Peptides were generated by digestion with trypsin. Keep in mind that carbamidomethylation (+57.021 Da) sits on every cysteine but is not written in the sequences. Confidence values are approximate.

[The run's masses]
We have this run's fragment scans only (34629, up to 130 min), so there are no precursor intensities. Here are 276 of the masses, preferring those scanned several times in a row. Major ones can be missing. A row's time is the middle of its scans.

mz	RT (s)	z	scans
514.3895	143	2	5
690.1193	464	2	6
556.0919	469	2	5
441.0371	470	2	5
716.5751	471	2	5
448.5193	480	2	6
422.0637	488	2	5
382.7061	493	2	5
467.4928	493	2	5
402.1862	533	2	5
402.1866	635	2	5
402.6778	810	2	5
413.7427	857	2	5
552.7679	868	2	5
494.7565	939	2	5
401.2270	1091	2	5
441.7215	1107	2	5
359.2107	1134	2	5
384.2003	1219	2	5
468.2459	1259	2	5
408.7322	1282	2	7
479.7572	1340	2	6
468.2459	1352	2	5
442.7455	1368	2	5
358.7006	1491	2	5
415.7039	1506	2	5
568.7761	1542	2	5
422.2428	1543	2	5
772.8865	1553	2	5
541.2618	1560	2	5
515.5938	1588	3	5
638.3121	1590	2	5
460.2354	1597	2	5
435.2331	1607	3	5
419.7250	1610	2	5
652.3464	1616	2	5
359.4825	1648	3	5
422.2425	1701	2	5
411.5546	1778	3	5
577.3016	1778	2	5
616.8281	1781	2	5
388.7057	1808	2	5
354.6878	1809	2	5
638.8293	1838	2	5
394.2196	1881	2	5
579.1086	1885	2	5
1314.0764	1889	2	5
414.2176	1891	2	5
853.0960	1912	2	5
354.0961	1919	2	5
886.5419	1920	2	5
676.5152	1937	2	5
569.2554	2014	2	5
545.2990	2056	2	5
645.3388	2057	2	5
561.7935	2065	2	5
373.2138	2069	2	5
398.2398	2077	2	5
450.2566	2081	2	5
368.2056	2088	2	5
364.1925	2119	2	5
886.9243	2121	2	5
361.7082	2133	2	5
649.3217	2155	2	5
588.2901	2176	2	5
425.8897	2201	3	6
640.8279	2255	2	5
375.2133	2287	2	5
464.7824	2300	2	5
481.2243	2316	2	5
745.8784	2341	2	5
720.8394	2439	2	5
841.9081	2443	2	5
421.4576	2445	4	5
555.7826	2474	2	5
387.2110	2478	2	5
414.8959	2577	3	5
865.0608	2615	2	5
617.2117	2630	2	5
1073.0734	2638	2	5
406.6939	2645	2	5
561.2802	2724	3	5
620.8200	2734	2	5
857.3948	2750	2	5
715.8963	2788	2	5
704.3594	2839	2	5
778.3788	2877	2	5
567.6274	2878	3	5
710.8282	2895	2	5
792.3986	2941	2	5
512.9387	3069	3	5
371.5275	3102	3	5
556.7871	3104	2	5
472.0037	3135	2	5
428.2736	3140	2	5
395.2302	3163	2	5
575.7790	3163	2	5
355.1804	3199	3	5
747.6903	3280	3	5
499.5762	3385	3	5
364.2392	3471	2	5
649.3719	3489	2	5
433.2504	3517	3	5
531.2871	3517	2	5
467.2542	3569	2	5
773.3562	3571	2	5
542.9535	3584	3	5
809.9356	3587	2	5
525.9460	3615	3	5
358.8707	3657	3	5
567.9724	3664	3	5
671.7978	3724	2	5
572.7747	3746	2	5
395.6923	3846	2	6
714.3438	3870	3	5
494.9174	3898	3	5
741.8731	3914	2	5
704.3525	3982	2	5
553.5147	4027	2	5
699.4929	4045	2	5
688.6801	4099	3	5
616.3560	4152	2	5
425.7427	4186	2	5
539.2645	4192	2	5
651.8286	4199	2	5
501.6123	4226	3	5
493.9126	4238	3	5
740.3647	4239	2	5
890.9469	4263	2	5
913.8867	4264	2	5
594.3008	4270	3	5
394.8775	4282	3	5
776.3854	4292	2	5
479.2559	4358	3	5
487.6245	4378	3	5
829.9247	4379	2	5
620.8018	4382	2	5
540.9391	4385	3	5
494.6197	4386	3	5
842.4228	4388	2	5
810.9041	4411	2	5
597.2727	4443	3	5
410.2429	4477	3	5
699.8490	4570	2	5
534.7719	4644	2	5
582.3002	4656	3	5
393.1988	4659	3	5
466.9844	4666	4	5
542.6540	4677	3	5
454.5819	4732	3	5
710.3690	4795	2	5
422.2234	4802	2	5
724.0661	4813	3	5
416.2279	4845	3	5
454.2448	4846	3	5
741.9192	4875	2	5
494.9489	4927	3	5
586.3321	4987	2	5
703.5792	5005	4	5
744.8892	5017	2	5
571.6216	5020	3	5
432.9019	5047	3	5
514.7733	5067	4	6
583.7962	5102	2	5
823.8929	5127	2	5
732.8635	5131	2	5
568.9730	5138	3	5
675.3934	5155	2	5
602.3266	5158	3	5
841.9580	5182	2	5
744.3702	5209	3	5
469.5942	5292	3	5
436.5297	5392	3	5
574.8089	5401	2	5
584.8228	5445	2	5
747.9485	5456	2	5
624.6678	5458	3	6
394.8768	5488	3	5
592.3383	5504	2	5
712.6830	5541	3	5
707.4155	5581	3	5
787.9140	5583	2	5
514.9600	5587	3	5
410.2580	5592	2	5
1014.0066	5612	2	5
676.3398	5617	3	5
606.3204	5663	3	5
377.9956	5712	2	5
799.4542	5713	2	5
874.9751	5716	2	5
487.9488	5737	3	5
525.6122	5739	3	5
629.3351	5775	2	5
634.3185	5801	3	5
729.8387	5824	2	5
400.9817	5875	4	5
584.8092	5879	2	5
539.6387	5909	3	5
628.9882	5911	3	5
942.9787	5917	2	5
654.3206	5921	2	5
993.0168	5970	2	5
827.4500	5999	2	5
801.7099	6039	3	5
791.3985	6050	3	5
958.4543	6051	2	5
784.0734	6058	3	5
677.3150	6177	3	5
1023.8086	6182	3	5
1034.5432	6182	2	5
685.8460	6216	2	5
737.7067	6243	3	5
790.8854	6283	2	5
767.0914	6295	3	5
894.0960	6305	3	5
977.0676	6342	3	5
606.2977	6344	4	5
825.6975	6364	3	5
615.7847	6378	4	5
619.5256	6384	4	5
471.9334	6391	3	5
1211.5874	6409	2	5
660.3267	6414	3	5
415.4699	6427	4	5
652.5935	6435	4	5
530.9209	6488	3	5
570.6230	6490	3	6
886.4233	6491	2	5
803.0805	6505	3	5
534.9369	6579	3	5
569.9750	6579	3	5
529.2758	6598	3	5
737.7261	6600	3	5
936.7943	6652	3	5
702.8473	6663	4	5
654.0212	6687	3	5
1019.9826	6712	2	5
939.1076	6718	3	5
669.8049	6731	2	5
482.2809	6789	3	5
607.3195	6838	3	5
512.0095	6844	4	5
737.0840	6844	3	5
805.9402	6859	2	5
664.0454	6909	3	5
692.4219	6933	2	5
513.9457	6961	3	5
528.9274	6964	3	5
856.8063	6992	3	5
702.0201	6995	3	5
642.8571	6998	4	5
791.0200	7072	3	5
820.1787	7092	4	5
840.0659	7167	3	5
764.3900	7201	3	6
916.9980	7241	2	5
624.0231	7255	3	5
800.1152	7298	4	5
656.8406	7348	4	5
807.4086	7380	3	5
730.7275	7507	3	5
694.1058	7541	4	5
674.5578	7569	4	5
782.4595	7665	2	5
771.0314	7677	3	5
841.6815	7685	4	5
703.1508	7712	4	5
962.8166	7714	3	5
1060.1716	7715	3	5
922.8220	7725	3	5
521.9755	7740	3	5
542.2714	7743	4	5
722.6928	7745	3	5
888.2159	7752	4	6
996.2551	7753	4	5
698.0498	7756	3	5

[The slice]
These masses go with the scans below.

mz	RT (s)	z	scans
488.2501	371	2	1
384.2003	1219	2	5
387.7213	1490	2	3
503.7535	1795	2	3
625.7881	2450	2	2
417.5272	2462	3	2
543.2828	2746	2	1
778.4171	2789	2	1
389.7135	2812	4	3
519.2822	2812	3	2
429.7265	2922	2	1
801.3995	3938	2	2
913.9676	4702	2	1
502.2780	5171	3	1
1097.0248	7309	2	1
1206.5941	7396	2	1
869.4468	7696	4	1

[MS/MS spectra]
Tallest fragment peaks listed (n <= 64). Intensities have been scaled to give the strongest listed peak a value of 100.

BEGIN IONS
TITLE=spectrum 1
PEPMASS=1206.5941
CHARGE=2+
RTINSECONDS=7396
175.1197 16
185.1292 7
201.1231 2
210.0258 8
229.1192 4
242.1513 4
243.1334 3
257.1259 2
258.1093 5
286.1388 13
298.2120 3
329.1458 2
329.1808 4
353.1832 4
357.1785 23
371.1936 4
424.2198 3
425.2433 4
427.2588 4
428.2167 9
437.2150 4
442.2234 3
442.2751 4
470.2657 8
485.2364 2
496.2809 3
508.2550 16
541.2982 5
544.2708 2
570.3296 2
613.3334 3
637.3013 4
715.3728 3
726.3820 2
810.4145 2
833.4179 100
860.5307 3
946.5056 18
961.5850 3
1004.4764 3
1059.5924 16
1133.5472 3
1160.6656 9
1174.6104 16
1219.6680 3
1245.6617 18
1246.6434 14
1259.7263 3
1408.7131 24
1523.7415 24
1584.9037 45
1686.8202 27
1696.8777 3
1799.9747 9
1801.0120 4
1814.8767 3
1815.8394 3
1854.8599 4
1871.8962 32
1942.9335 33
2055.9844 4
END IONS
Marked peaks: 175.12 = y1; 185.13 = internal AI; 201.12 = a2; 229.12 = b2; 242.15 = internal GAI; 257.13 = internal AGQ; 258.11 = internal EGA; 286.14 = b3; 329.18 = a4; 357.18 = b4; 371.19 = internal EGAI; 437.22 = y3; 470.27 = b5; 508.26 = y4; 541.30 = b6; 637.30 = y5; 726.38 = b8; 833.42 = y7; 946.51 = y8; 1004.48 = b10; 1059.59 = y9; 1174.61 = y10; 1245.66 = y11; 1408.71 = y12; 1523.74 = y13; 1686.82 = y14; 1814.88 = y15; 1854.86 = y16-NH3; 1871.90 = y16; 1942.93 = y17; 2055.98 = y18
Call: VEGAIAGQYDYADLLPVEAFDR
Probability: 99%

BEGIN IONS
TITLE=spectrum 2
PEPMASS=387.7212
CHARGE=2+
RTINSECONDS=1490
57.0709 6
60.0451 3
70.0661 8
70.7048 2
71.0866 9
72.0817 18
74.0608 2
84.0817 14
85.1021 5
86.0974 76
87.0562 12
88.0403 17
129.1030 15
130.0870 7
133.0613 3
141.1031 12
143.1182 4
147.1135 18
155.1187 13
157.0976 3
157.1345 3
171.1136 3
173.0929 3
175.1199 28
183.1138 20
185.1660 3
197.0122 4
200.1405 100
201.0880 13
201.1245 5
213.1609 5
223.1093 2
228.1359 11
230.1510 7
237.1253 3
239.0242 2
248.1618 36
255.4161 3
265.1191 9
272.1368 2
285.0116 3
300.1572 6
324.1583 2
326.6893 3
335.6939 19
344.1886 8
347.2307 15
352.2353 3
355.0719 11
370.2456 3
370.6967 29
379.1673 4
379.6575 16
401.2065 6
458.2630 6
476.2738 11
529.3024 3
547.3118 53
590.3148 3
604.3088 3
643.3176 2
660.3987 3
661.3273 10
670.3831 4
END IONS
Marked peaks: 72.08 = imm V; 74.06 = imm T; 84.08 = imm K-NH3; 86.10 = imm L/I; 87.06 = a1; 129.10 = y1-H2O; 130.09 = y1-NH3; 147.11 = y1; 173.09 = internal AE-CO; 183.11 = internal VT-H2O; 200.14 = a2; 201.09 = internal AE; 201.12 = internal VT; 228.14 = b2; 230.15 = y2-H2O; 248.16 = y2; 300.16 = internal AEV; 347.23 = y3; 401.21 = internal AEVT; 458.26 = y4-H2O; 476.27 = y4; 529.30 = y5-H2O; 547.31 = y5; 660.40 = y6
Call: NIAEVTK
Probability: 99%

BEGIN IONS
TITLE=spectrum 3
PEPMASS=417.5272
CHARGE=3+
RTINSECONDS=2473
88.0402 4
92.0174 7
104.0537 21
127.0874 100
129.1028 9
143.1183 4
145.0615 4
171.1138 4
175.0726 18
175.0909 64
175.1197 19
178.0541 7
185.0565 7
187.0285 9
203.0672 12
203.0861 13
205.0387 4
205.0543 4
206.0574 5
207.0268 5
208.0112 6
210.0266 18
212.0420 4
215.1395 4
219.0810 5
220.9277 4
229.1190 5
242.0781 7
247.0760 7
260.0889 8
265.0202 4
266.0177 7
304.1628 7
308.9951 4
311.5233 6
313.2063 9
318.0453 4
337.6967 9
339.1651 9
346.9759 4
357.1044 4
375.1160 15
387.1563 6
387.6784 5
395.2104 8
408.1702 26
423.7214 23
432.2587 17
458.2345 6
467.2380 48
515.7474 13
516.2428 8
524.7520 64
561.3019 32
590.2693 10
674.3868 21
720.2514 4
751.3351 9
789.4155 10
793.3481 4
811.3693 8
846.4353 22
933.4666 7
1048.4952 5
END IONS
Marked peaks: 88.04 = imm D; 104.05 = imm M; 145.06 = internal SG; 175.07 = internal DS-CO; 175.09 = a2; 175.12 = y1; 185.06 = internal DS-H2O; 203.07 = internal DS; 203.09 = b2; 219.08 = internal MD-CO; 229.12 = internal DI; 242.08 = internal DSG-H2O; 247.08 = internal MD; 260.09 = internal DSG; 304.16 = y2; 337.70 = y5 2+; 375.12 = internal DSGD; 395.21 = y6 2+; 423.72 = y7 2+; 432.26 = y3; 458.23 = y8-H2O 2+; 467.24 = y8 2+; 515.75 = y9-H2O 2+; 516.24 = y9-NH3 2+; 524.75 = y9 2+; 561.30 = y4; 590.27 = y10 2+; 674.39 = y5; 789.42 = y6; 846.44 = y7; 933.47 = y8; 1048.50 = y9
Call: AMDSGDIEKER
Probability: 99%

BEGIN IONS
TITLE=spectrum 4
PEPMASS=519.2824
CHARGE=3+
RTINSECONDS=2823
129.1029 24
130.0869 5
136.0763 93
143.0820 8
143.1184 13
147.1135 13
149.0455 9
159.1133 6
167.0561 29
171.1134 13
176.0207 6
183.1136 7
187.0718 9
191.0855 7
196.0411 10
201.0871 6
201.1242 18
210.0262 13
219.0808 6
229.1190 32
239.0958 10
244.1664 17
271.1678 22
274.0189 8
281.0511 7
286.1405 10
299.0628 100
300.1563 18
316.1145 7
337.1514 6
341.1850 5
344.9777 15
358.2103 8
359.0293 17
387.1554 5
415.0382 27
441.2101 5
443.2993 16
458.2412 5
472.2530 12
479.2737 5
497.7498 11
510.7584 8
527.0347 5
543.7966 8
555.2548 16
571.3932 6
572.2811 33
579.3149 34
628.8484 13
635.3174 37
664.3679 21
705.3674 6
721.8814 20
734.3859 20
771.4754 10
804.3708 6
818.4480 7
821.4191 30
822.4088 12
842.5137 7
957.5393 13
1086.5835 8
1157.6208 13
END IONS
Marked peaks: 129.10 = y1-H2O; 130.09 = y1-NH3; 147.11 = y1; 201.12 = a2; 229.12 = b2; 286.14 = internal DAV; 300.16 = b3; 316.11 = internal AED; 387.16 = internal AEDA; 443.30 = y4; 479.27 = y9 2+; 543.80 = y10 2+; 571.39 = y5; 579.31 = y11 2+; 628.85 = y12 2+; 664.37 = y13 2+; 705.37 = b14 2+; 721.88 = y14 2+; 771.48 = y7; 842.51 = y8; 957.54 = y9; 1086.58 = y10; 1157.62 = y11
Call: IDAVAEDAAEKPAKK
Probability: 99%
Looks chimeric with: KASGNNYSVYNNPK [z=3] - 244.17 = y2; 358.21 = y3; 458.24 = b5; 472.25 = y4; 572.28 = b6; 635.32 = y5; 734.39 = y6; 821.42 = y7

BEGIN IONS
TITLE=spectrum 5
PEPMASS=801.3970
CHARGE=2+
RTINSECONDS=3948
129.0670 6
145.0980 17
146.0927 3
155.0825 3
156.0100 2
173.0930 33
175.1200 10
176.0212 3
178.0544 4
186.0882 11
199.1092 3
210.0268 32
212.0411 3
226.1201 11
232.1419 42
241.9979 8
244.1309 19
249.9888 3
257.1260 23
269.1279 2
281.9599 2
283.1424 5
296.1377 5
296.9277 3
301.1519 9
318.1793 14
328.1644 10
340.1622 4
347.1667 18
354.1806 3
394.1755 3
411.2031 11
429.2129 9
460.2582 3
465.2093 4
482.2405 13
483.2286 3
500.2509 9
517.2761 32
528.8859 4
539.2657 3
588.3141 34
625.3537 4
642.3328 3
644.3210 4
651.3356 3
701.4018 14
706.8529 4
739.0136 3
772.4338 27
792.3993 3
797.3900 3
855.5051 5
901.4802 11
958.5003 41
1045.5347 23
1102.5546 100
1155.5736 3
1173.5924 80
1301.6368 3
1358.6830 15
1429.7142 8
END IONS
Marked peaks: 129.07 = internal AG; 145.10 = a2; 155.08 = b2-H2O; 173.09 = b2; 175.12 = y1; 186.09 = internal GQ; 226.12 = b3-H2O; 232.14 = y2; 244.13 = b3; 257.13 = internal AGQ; 283.14 = b4-H2O; 301.15 = b4; 328.16 = internal AAGQ; 347.17 = y3; 411.20 = b5-H2O; 429.21 = b5; 460.26 = y4; 482.24 = b6-H2O; 500.25 = b6; 517.28 = y5; 539.27 = b7-H2O; 588.31 = y6; 651.34 = y14 2+; 701.40 = y7; 706.85 = y16-NH3 2+; 772.43 = y8; 792.40 = prec-H2O 2+; 901.48 = y9; 958.50 = y10; 1045.53 = y11; 1102.55 = y12; 1155.57 = y13-H2O; 1173.59 = y13; 1358.68 = y15; 1429.71 = y16
Call: TAAGQAGSGEALAGLDGR
Probability: 99%

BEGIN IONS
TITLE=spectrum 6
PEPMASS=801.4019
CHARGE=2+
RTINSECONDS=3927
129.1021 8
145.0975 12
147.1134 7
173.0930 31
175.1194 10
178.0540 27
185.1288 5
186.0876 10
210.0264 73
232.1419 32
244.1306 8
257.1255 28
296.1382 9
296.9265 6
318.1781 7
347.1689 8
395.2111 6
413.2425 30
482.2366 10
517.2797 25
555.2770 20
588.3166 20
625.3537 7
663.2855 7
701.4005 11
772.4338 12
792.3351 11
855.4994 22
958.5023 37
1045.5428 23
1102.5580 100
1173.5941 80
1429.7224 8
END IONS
Same precursor as scan 5 and at about the same time. Shared peaks include scan 5's y6, y7, y8, y10, y11, y12, y13 and y16.
Marked peaks: 145.10 = a2; 173.09 = b2; 175.12 = y1; 185.13 = internal AL; 186.09 = internal GQ; 232.14 = y2; 244.13 = b3; 257.13 = internal AGQ; 347.17 = y3; 482.24 = b6-H2O; 517.28 = y5; 588.32 = y6; 701.40 = y7; 772.43 = y8; 958.50 = y10; 1045.54 = y11; 1102.56 = y12; 1173.59 = y13; 1429.72 = y16
Call: TAAGQAGSGEALAGLDGR
Probability: 90%

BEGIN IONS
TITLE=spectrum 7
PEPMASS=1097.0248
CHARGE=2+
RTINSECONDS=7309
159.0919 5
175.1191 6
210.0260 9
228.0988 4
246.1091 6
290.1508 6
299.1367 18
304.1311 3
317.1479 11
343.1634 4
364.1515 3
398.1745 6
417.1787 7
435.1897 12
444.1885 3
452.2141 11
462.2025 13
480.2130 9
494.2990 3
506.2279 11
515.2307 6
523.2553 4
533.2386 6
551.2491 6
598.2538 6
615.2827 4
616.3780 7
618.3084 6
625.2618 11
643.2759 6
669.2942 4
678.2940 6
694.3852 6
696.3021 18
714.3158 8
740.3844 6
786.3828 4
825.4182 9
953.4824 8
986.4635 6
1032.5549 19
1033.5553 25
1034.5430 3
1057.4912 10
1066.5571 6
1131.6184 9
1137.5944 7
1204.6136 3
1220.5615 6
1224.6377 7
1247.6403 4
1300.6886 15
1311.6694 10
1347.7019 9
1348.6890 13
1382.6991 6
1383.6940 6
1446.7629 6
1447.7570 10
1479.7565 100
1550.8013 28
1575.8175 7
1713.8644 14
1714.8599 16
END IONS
Marked peaks: 228.10 = b3-H2O; 246.11 = b3; 299.14 = b4-H2O; 317.15 = b4; 343.16 = internal PASS; 364.15 = internal EAY; 398.17 = internal AYY; 435.19 = internal AEAY; 452.21 = a5; 462.20 = b5-H2O; 480.21 = b5; 494.30 = y4; 615.28 = a6; 625.26 = b6-H2O; 643.28 = b6; 694.39 = y6; 696.30 = b7-H2O; 714.32 = b7; 740.38 = y14 2+; 825.42 = y7; 953.48 = y8; 1066.56 = y9; 1137.59 = y10; 1224.64 = y11; 1311.67 = y12; 1382.70 = y13; 1383.69 = y13 13C; 1479.76 = y14; 1550.80 = y15; 1713.86 = y16; 1714.86 = y16 13C
Call: TGSAYYAPASSAIQMAEAYLK
Probability: 90%

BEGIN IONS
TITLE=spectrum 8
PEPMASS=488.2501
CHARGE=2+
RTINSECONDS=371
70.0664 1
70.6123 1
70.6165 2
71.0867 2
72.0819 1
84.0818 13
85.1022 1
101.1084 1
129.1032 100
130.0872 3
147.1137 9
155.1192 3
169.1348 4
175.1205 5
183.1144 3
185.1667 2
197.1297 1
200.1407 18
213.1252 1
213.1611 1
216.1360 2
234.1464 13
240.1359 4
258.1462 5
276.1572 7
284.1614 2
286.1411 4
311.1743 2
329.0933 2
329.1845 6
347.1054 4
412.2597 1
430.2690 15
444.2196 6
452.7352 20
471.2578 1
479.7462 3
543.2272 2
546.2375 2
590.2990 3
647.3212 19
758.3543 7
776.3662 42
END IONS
Marked peaks: 70.07 = imm P; 72.08 = imm V; 84.08 = imm K-NH3; 101.11 = imm K; 129.10 = y1-H2O; 130.09 = y1-NH3; 147.11 = y1; 169.13 = internal PV-CO; 183.11 = b2-NH3; 197.13 = internal PV; 200.14 = b2; 216.14 = y2-H2O; 234.15 = y2; 240.14 = internal KE-H2O; 258.15 = internal KE; 284.16 = internal PVS; 311.17 = b3-H2O; 329.09 = internal EGC-H2O; 329.18 = b3; 347.11 = internal EGC; 412.26 = y4-H2O; 430.27 = y4; 444.22 = y8-NH3 2+; 452.74 = y8 2+; 546.24 = b5; 590.30 = y5; 647.32 = y6; 758.35 = y7-H2O; 776.37 = y7
Call: AKEGCPVSK
Probability: 99%

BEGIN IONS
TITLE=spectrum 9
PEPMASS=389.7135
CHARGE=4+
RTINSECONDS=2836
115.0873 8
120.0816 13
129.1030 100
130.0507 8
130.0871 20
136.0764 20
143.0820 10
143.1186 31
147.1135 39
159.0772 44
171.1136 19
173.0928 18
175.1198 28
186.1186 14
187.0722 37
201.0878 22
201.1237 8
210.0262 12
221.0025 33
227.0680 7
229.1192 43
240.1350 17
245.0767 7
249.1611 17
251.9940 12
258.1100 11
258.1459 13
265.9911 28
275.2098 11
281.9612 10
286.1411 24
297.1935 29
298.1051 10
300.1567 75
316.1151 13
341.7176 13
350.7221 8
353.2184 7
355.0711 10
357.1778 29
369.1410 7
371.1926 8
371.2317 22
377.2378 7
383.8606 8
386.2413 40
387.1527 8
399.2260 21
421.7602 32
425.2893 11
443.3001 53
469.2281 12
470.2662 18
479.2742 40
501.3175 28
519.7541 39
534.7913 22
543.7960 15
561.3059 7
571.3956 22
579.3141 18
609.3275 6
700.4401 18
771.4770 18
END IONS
The same neutral mass as scan 4, at another charge and at about the same time. Recurring here: scan 4's b3, y1, y4, y5, y7, y9 2+, y10 2+ and y11 2+.
Marked peaks: 129.10 = y1-H2O; 130.09 = y1-NH3; 147.11 = y1; 201.12 = a2; 229.12 = b2; 258.11 = internal DAA; 275.21 = y2; 286.14 = internal DAV; 297.19 = internal KPA; 298.11 = internal AED-H2O; 300.16 = b3; 316.12 = internal AED; 341.72 = y6-H2O 2+; 350.72 = y6 2+; 357.18 = internal DAVA; 371.19 = internal AVAE; 371.23 = a4; 377.24 = y7-H2O 2+; 386.24 = y7 2+; 387.15 = internal AEDA; 399.23 = b4; 421.76 = y8 2+; 425.29 = y4-H2O; 443.30 = y4; 470.27 = b5; 479.27 = y9 2+; 534.79 = y10-H2O 2+; 543.80 = y10 2+; 571.40 = y5; 579.31 = y11 2+; 700.44 = y6; 771.48 = y7
Call: IDAVAEDAAEKPAKK
Probability: 99%

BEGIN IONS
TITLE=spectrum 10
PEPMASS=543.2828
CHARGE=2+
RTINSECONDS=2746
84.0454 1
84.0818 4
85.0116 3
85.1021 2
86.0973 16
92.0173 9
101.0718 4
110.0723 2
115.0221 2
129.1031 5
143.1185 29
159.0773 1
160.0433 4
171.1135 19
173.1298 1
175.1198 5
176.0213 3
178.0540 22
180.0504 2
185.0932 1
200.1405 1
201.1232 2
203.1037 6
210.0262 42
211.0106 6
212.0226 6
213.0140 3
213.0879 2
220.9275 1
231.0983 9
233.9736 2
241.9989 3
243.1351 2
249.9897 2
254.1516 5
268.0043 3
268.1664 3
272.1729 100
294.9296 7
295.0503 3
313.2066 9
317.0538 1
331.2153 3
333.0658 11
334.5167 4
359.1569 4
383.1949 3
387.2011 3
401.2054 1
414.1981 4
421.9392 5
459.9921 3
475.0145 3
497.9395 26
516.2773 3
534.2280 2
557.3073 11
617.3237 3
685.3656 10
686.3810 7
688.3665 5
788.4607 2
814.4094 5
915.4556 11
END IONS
Marked peaks: 84.05 = imm E-H2O; 86.10 = imm L/I; 101.07 = imm Q; 143.12 = a2; 171.11 = b2; 173.13 = internal VT-CO; 175.12 = y1; 185.09 = internal DP-CO; 201.12 = internal VT; 203.10 = internal TE-CO; 213.09 = internal DP; 231.10 = internal TE; 254.15 = b3-H2O; 272.17 = y2; 359.16 = internal TEQ; 383.19 = b4-H2O; 387.20 = y3; 401.21 = b4; 414.20 = internal QGID; 557.31 = y5; 685.37 = y6; 915.46 = y8
Call: AVTEQGIDPR
Probability: 99%

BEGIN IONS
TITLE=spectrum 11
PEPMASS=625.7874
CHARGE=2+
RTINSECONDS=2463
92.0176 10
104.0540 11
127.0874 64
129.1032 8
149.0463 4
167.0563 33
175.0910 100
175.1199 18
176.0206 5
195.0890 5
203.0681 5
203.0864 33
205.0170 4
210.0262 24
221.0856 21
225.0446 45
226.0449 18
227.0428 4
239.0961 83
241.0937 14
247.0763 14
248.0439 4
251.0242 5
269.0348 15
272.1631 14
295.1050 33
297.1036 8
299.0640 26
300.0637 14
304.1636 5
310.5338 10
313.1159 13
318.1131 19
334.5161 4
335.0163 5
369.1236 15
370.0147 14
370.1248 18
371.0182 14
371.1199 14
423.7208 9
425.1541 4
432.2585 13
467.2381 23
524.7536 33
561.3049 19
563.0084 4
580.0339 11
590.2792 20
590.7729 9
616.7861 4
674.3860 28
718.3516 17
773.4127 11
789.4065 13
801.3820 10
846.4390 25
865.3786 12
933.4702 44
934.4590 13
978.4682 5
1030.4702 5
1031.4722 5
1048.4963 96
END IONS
The same neutral mass as scan 3, in a different charge state and at about the same time. Recurring here: scan 3's y6, y7, y7 2+, y8, y8 2+, y9, y9 2+ and y10 2+.
Marked peaks: 104.05 = imm M; 175.09 = a2; 175.12 = y1; 203.07 = internal DS; 203.09 = b2; 247.08 = internal MD; 304.16 = y2; 318.11 = b3; 423.72 = y7 2+; 432.26 = y3; 467.24 = y8 2+; 524.75 = y9 2+; 561.30 = y4; 590.28 = y10 2+; 616.79 = prec-H2O 2+; 674.39 = y5; 789.41 = y6; 846.44 = y7; 933.47 = y8; 1031.47 = y9-NH3; 1048.50 = y9
Call: AMDSGDIEKER
Probability: 99%

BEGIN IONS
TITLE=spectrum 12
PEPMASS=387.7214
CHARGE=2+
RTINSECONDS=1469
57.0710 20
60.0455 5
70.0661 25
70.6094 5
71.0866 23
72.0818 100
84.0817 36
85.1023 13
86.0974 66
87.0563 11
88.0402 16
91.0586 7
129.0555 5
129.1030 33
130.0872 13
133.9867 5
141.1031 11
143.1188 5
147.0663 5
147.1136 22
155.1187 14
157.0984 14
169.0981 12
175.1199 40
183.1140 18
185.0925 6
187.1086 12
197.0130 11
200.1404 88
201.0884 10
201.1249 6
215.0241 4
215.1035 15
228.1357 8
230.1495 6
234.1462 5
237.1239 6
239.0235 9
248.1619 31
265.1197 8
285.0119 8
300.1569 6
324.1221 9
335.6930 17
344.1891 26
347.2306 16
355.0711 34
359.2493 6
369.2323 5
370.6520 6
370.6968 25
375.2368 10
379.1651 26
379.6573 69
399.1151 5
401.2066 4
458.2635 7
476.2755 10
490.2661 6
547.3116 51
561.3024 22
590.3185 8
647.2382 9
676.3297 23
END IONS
Same precursor as scan 2 and at about the same time. Recurring here: scan 2's b2, y1, y2, y3, y4 and y5.
Marked peaks: 72.08 = imm V; 84.08 = imm K-NH3; 86.10 = imm L/I; 87.06 = a1; 129.10 = y1-H2O; 130.09 = y1-NH3; 147.11 = y1; 200.14 = a2; 228.14 = b2; 230.15 = y2-H2O; 248.16 = y2; 300.16 = internal AEV; 347.23 = y3; 401.21 = internal AEVT; 458.26 = y4-H2O; 476.28 = y4; 547.31 = y5
Call: NIAEVTK
Probability: 98%

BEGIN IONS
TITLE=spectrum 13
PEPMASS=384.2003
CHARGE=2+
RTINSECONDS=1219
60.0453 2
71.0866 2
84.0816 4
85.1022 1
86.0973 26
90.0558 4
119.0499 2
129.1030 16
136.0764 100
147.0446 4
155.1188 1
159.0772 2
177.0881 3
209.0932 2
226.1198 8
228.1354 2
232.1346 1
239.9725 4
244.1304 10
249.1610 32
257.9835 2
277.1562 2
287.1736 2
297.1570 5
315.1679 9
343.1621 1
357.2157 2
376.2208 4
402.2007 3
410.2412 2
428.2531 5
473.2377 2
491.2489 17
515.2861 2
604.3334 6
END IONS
Marked peaks: 60.05 = imm S; 84.08 = imm K-NH3; 86.10 = imm L/I; 90.06 = y1; 136.08 = imm Y; 159.08 = y2-H2O; 177.09 = y2; 244.13 = internal DK; 249.16 = a2; 277.16 = b2; 287.17 = internal KAS; 315.17 = internal DKA; 357.22 = internal IDK; 376.22 = y4; 402.20 = internal DKAS; 428.25 = internal IDKA; 473.24 = y5-H2O; 491.25 = y5; 604.33 = y6
Call: YIDKASA
Probability: 99%

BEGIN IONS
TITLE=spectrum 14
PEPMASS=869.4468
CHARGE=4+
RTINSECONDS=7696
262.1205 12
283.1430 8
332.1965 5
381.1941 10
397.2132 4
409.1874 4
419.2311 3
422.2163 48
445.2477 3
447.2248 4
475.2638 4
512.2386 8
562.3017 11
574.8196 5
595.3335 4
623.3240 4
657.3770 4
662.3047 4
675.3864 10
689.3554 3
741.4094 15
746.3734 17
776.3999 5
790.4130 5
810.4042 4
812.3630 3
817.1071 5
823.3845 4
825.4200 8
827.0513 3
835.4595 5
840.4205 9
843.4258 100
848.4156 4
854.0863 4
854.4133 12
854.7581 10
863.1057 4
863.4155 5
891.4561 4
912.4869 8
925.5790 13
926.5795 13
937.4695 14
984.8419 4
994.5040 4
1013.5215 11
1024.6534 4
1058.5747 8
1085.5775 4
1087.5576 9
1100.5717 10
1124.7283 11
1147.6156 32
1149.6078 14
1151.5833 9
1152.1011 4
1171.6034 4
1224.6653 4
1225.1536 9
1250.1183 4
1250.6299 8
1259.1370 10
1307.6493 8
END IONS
Marked peaks: none made
Call: unknown

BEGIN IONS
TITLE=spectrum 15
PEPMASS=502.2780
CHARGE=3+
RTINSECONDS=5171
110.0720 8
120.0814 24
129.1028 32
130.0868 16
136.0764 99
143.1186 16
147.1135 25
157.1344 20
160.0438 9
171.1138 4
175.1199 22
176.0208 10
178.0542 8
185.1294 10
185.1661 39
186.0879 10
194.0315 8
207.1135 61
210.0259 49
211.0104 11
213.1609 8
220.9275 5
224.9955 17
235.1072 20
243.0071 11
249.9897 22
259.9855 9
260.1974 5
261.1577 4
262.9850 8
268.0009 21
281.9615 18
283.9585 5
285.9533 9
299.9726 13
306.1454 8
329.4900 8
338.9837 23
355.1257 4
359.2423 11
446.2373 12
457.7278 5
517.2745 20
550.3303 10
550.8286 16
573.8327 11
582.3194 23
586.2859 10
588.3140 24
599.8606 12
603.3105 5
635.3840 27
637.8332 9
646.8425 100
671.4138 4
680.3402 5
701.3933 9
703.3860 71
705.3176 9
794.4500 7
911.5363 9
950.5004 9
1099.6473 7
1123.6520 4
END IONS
Marked peaks: 110.07 = imm H; 175.12 = y1; 185.17 = a2; 213.16 = b2; 359.24 = y3; 582.32 = y10 2+; 586.29 = y5-NH3; 603.31 = y5; 637.83 = y11-H2O 2+; 646.84 = y11 2+; 703.39 = y12 2+
Call: VLEGRPHIEDAIR
Probability: 99%

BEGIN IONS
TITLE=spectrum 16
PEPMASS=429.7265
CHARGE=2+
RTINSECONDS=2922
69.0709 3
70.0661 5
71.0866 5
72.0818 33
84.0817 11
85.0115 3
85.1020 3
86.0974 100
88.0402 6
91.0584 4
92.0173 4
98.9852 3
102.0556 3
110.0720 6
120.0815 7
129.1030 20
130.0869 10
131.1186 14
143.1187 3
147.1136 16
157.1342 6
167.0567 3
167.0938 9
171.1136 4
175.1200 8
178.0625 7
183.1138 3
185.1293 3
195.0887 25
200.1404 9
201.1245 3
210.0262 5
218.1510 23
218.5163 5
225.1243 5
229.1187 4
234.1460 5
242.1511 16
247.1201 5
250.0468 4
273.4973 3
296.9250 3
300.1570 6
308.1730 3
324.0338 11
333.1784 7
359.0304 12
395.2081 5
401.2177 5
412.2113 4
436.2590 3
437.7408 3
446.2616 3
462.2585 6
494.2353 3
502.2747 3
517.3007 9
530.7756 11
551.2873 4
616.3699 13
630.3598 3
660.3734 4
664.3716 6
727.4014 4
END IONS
Marked peaks: 84.08 = imm K-NH3; 86.10 = imm L/I; 88.04 = imm D; 110.07 = imm H; 120.08 = imm F; 129.10 = y1-H2O; 130.09 = y1-NH3; 147.11 = y1; 167.09 = a2; 195.09 = b2; 200.14 = y2-H2O; 201.12 = y2-NH3; 218.15 = y2; 229.12 = internal ID; 300.16 = internal IDA; 308.17 = b3; 401.22 = y7 2+; 436.26 = y4; 494.24 = b5; 551.29 = y5; 664.37 = y6
Call: GHIDAFAK
Probability: 99%
Looks chimeric with: IQVAIDAK [z=2] - 242.15 = b2; 333.18 = y3; 446.26 = y4; 517.30 = y5; 616.37 = y6

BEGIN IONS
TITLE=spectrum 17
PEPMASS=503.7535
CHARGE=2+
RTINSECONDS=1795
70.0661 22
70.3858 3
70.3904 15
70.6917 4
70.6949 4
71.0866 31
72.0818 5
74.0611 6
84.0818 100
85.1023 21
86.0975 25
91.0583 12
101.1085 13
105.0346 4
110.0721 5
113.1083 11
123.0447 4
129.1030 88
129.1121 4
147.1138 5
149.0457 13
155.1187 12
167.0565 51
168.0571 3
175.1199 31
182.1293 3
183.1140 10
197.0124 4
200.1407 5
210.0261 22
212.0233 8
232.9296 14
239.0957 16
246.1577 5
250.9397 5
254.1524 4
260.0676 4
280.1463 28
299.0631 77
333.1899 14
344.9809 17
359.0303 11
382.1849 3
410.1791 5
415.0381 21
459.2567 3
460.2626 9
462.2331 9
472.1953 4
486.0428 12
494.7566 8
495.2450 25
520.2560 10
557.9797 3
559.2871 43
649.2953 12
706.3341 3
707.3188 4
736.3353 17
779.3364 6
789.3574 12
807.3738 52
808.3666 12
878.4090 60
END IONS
Marked peaks: 72.08 = imm V; 84.08 = imm K-NH3; 101.11 = a1; 175.12 = y1; 182.13 = b2-H2O; 183.11 = b2-NH3; 200.14 = b2; 254.15 = b3-NH3; 494.76 = prec-H2O 2+; 495.25 = prec-NH3 2+; 520.26 = y4; 649.30 = y5; 736.34 = y6; 789.36 = y7-H2O; 807.37 = y7; 878.41 = y8
Call: KAASEMVDR
Probability: 99%

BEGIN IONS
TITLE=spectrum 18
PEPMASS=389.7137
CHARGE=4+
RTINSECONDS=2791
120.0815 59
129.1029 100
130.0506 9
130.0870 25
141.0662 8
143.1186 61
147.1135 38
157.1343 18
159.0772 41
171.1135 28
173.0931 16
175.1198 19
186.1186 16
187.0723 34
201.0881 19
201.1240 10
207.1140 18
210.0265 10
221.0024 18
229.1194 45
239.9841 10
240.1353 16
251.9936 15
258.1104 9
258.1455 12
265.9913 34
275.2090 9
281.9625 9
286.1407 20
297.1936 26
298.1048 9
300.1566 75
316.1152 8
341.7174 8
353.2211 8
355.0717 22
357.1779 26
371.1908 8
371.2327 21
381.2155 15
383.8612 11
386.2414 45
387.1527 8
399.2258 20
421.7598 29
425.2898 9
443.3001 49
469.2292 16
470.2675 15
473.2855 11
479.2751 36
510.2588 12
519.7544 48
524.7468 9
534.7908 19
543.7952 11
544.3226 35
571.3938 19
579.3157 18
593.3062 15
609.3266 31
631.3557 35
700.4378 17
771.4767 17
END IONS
The same neutral mass as scan 4, in a different charge state. Recurring here: scan 4's b3, y1, y4, y5, y7, y9 2+, y10 2+ and y11 2+.
Marked peaks: 129.10 = y1-H2O; 130.09 = y1-NH3; 147.11 = y1; 201.12 = a2; 229.12 = b2; 258.11 = internal DAA; 275.21 = y2; 286.14 = internal DAV; 297.19 = internal KPA; 298.10 = internal AED-H2O; 300.16 = b3; 316.12 = internal AED; 341.72 = y6-H2O 2+; 357.18 = internal DAVA; 371.23 = a4; 381.22 = b4-H2O; 386.24 = y7 2+; 387.15 = internal AEDA; 399.23 = b4; 421.76 = y8 2+; 425.29 = y4-H2O; 443.30 = y4; 470.27 = b5; 479.28 = y9 2+; 534.79 = y10-H2O 2+; 543.80 = y10 2+; 571.39 = y5; 579.32 = y11 2+; 700.44 = y6; 771.48 = y7
Call: IDAVAEDAAEKPAKK
Probability: 99%

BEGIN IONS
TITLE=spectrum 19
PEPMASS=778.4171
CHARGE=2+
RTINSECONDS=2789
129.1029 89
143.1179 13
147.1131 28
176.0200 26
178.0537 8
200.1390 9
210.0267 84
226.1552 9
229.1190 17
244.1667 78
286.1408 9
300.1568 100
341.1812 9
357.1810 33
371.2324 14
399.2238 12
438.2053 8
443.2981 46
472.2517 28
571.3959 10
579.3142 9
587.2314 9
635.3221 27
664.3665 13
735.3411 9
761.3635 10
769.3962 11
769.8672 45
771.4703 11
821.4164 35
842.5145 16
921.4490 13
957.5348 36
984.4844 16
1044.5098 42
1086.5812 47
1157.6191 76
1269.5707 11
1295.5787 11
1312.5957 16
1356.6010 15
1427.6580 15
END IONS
The same neutral mass as scan 9, in a different charge state. Shared peaks include that scan's b2, b3, b4, y1, y4, y5, y7 and y11 2+.
Marked peaks: 129.10 = y1-H2O; 147.11 = y1; 229.12 = b2; 286.14 = internal DAV; 300.16 = b3; 371.23 = a4; 399.22 = b4; 443.30 = y4; 571.40 = y5; 579.31 = y11 2+; 664.37 = y13 2+; 771.47 = y7; 842.51 = y8; 957.53 = y9; 1086.58 = y10; 1157.62 = y11
Call: IDAVAEDAAEKPAKK
Probability: 99%
Looks chimeric with: KASGNNYSVYNNPK [z=2] - 200.14 = b2; 244.17 = y2; 472.25 = y4; 735.34 = b7; 821.42 = y7; 921.45 = b9; 984.48 = y8; 1312.60 = b12; 1427.66 = y13

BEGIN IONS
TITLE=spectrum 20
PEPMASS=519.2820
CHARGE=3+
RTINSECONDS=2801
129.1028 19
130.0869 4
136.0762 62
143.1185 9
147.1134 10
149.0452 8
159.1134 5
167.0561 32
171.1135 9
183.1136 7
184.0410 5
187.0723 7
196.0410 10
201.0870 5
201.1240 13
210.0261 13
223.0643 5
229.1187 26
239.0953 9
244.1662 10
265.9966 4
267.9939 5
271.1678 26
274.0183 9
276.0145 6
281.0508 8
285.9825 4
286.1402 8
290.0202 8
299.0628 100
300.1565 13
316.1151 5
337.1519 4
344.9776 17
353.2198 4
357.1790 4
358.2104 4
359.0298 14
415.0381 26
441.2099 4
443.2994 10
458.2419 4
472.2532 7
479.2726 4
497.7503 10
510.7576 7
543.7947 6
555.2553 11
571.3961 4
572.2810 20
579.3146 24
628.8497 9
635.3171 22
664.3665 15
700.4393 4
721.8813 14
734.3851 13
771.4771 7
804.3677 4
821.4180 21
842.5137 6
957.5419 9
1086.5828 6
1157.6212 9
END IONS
Same neutral mass as scan 9, in a different charge state. The peaks in common include that scan's y1, y4, y5, y6, y7, y9 2+, y10 2+ and y11 2+.
Marked peaks: 129.10 = y1-H2O; 130.09 = y1-NH3; 147.11 = y1; 201.12 = a2; 229.12 = b2; 286.14 = internal DAV; 300.16 = b3; 316.12 = internal AED; 357.18 = internal DAVA; 443.30 = y4; 479.27 = y9 2+; 543.79 = y10 2+; 571.40 = y5; 579.31 = y11 2+; 628.85 = y12 2+; 664.37 = y13 2+; 700.44 = y6; 721.88 = y14 2+; 771.48 = y7; 842.51 = y8; 957.54 = y9; 1086.58 = y10; 1157.62 = y11
Call: IDAVAEDAAEKPAKK
Probability: 99%
Looks chimeric with: KASGNNYSVYNNPK [z=3] - 244.17 = y2; 358.21 = y3; 472.25 = y4; 572.28 = b6; 635.32 = y5; 734.39 = y6; 821.42 = y7

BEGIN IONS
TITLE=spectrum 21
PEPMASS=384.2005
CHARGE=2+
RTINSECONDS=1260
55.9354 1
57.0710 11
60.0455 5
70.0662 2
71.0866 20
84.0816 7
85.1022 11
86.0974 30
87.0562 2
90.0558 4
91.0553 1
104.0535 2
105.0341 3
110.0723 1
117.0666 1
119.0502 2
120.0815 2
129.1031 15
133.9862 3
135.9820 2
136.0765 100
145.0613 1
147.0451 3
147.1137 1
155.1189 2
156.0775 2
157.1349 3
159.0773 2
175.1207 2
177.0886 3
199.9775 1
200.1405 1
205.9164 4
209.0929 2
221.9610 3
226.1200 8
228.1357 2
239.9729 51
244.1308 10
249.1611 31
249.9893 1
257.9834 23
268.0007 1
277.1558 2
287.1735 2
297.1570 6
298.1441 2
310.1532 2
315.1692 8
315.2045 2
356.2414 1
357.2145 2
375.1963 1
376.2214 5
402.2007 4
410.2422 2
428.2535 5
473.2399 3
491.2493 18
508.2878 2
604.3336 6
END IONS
Same precursor as scan 13. The peaks in common include that scan's b2, y1, y2, y4, y5 and y6.
Marked peaks: 60.05 = imm S; 84.08 = imm K-NH3; 86.10 = imm L/I; 90.06 = y1; 136.08 = imm Y; 159.08 = y2-H2O; 177.09 = y2; 200.14 = internal KA; 244.13 = internal DK; 249.16 = a2; 277.16 = b2; 287.17 = internal KAS; 315.17 = internal DKA; 357.21 = internal IDK; 375.20 = prec-H2O 2+; 376.22 = y4; 402.20 = internal DKAS; 428.25 = internal IDKA; 473.24 = y5-H2O; 491.25 = y5; 604.33 = y6
Call: YIDKASA
Probability: 99%

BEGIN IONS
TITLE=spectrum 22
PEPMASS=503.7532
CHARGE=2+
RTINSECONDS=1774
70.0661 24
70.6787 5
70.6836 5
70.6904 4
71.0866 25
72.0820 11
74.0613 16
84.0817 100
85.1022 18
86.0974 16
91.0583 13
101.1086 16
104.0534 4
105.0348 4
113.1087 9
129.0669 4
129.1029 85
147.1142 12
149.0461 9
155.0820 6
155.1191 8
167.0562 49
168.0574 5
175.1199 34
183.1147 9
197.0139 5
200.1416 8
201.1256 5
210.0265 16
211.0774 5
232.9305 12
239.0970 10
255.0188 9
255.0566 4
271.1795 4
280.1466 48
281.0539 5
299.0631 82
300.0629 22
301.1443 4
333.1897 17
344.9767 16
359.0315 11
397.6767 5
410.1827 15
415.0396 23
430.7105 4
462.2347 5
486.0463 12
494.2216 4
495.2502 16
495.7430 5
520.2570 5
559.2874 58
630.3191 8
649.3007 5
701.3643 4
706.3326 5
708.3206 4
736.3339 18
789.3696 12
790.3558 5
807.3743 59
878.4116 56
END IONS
Same precursor as scan 17 and at about the same time. Shared peaks include that scan's b2, y1, y4, y5, y6, y7 and y8.
Marked peaks: 72.08 = imm V; 84.08 = imm K-NH3; 101.11 = a1; 104.05 = imm M; 175.12 = y1; 183.11 = b2-NH3; 200.14 = b2; 271.18 = b3; 430.71 = y8-H2O 2+; 495.25 = prec-NH3 2+; 520.26 = y4; 649.30 = y5; 736.33 = y6; 789.37 = y7-H2O; 790.36 = y7-NH3; 807.37 = y7; 878.41 = y8
Call: KAASEMVDR
Probability: 99%

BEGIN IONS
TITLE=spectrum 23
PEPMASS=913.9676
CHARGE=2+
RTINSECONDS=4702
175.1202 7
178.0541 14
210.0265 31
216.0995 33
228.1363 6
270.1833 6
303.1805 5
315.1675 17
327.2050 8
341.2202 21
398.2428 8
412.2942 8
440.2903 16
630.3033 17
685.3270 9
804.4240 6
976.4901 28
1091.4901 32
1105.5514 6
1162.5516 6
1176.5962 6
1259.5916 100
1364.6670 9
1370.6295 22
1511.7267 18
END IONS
Marked peaks: 175.12 = y1; 228.14 = internal VQ; 270.18 = internal VIG; 303.18 = y2; 341.22 = b4; 398.24 = internal IGVQ; 412.29 = a5; 440.29 = b5; 630.30 = y12 2+; 685.33 = y13-H2O 2+; 804.42 = y7; 976.49 = y9; 1091.49 = y10; 1162.55 = y11; 1259.59 = y12; 1370.63 = y13-NH3
Call: AVIGVQPAN[Deamidated]GDETASLQR
Probability: 90%

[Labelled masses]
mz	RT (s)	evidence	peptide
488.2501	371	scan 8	AKEGCPVSK
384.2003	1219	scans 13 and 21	YIDKASA
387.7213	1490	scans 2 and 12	NIAEVTK
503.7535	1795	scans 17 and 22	KAASEMVDR
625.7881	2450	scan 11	AMDSGDIEKER
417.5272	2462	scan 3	AMDSGDIEKER
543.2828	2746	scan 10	AVTEQGIDPR
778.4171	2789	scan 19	IDAVAEDAAEKPAKK
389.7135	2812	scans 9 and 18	IDAVAEDAAEKPAKK
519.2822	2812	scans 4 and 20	IDAVAEDAAEKPAKK
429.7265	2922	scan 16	GHIDAFAK
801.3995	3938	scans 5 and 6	TAAGQAGSGEALAGLDGR
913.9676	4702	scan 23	AVIGVQPAN[Deamidated]GDETASLQR
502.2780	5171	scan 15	VLEGRPHIEDAIR
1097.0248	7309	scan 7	TGSAYYAPASSAIQMAEAYLK
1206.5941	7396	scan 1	VEGAIAGQYDYADLLPVEAFDR
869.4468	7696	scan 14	unassigned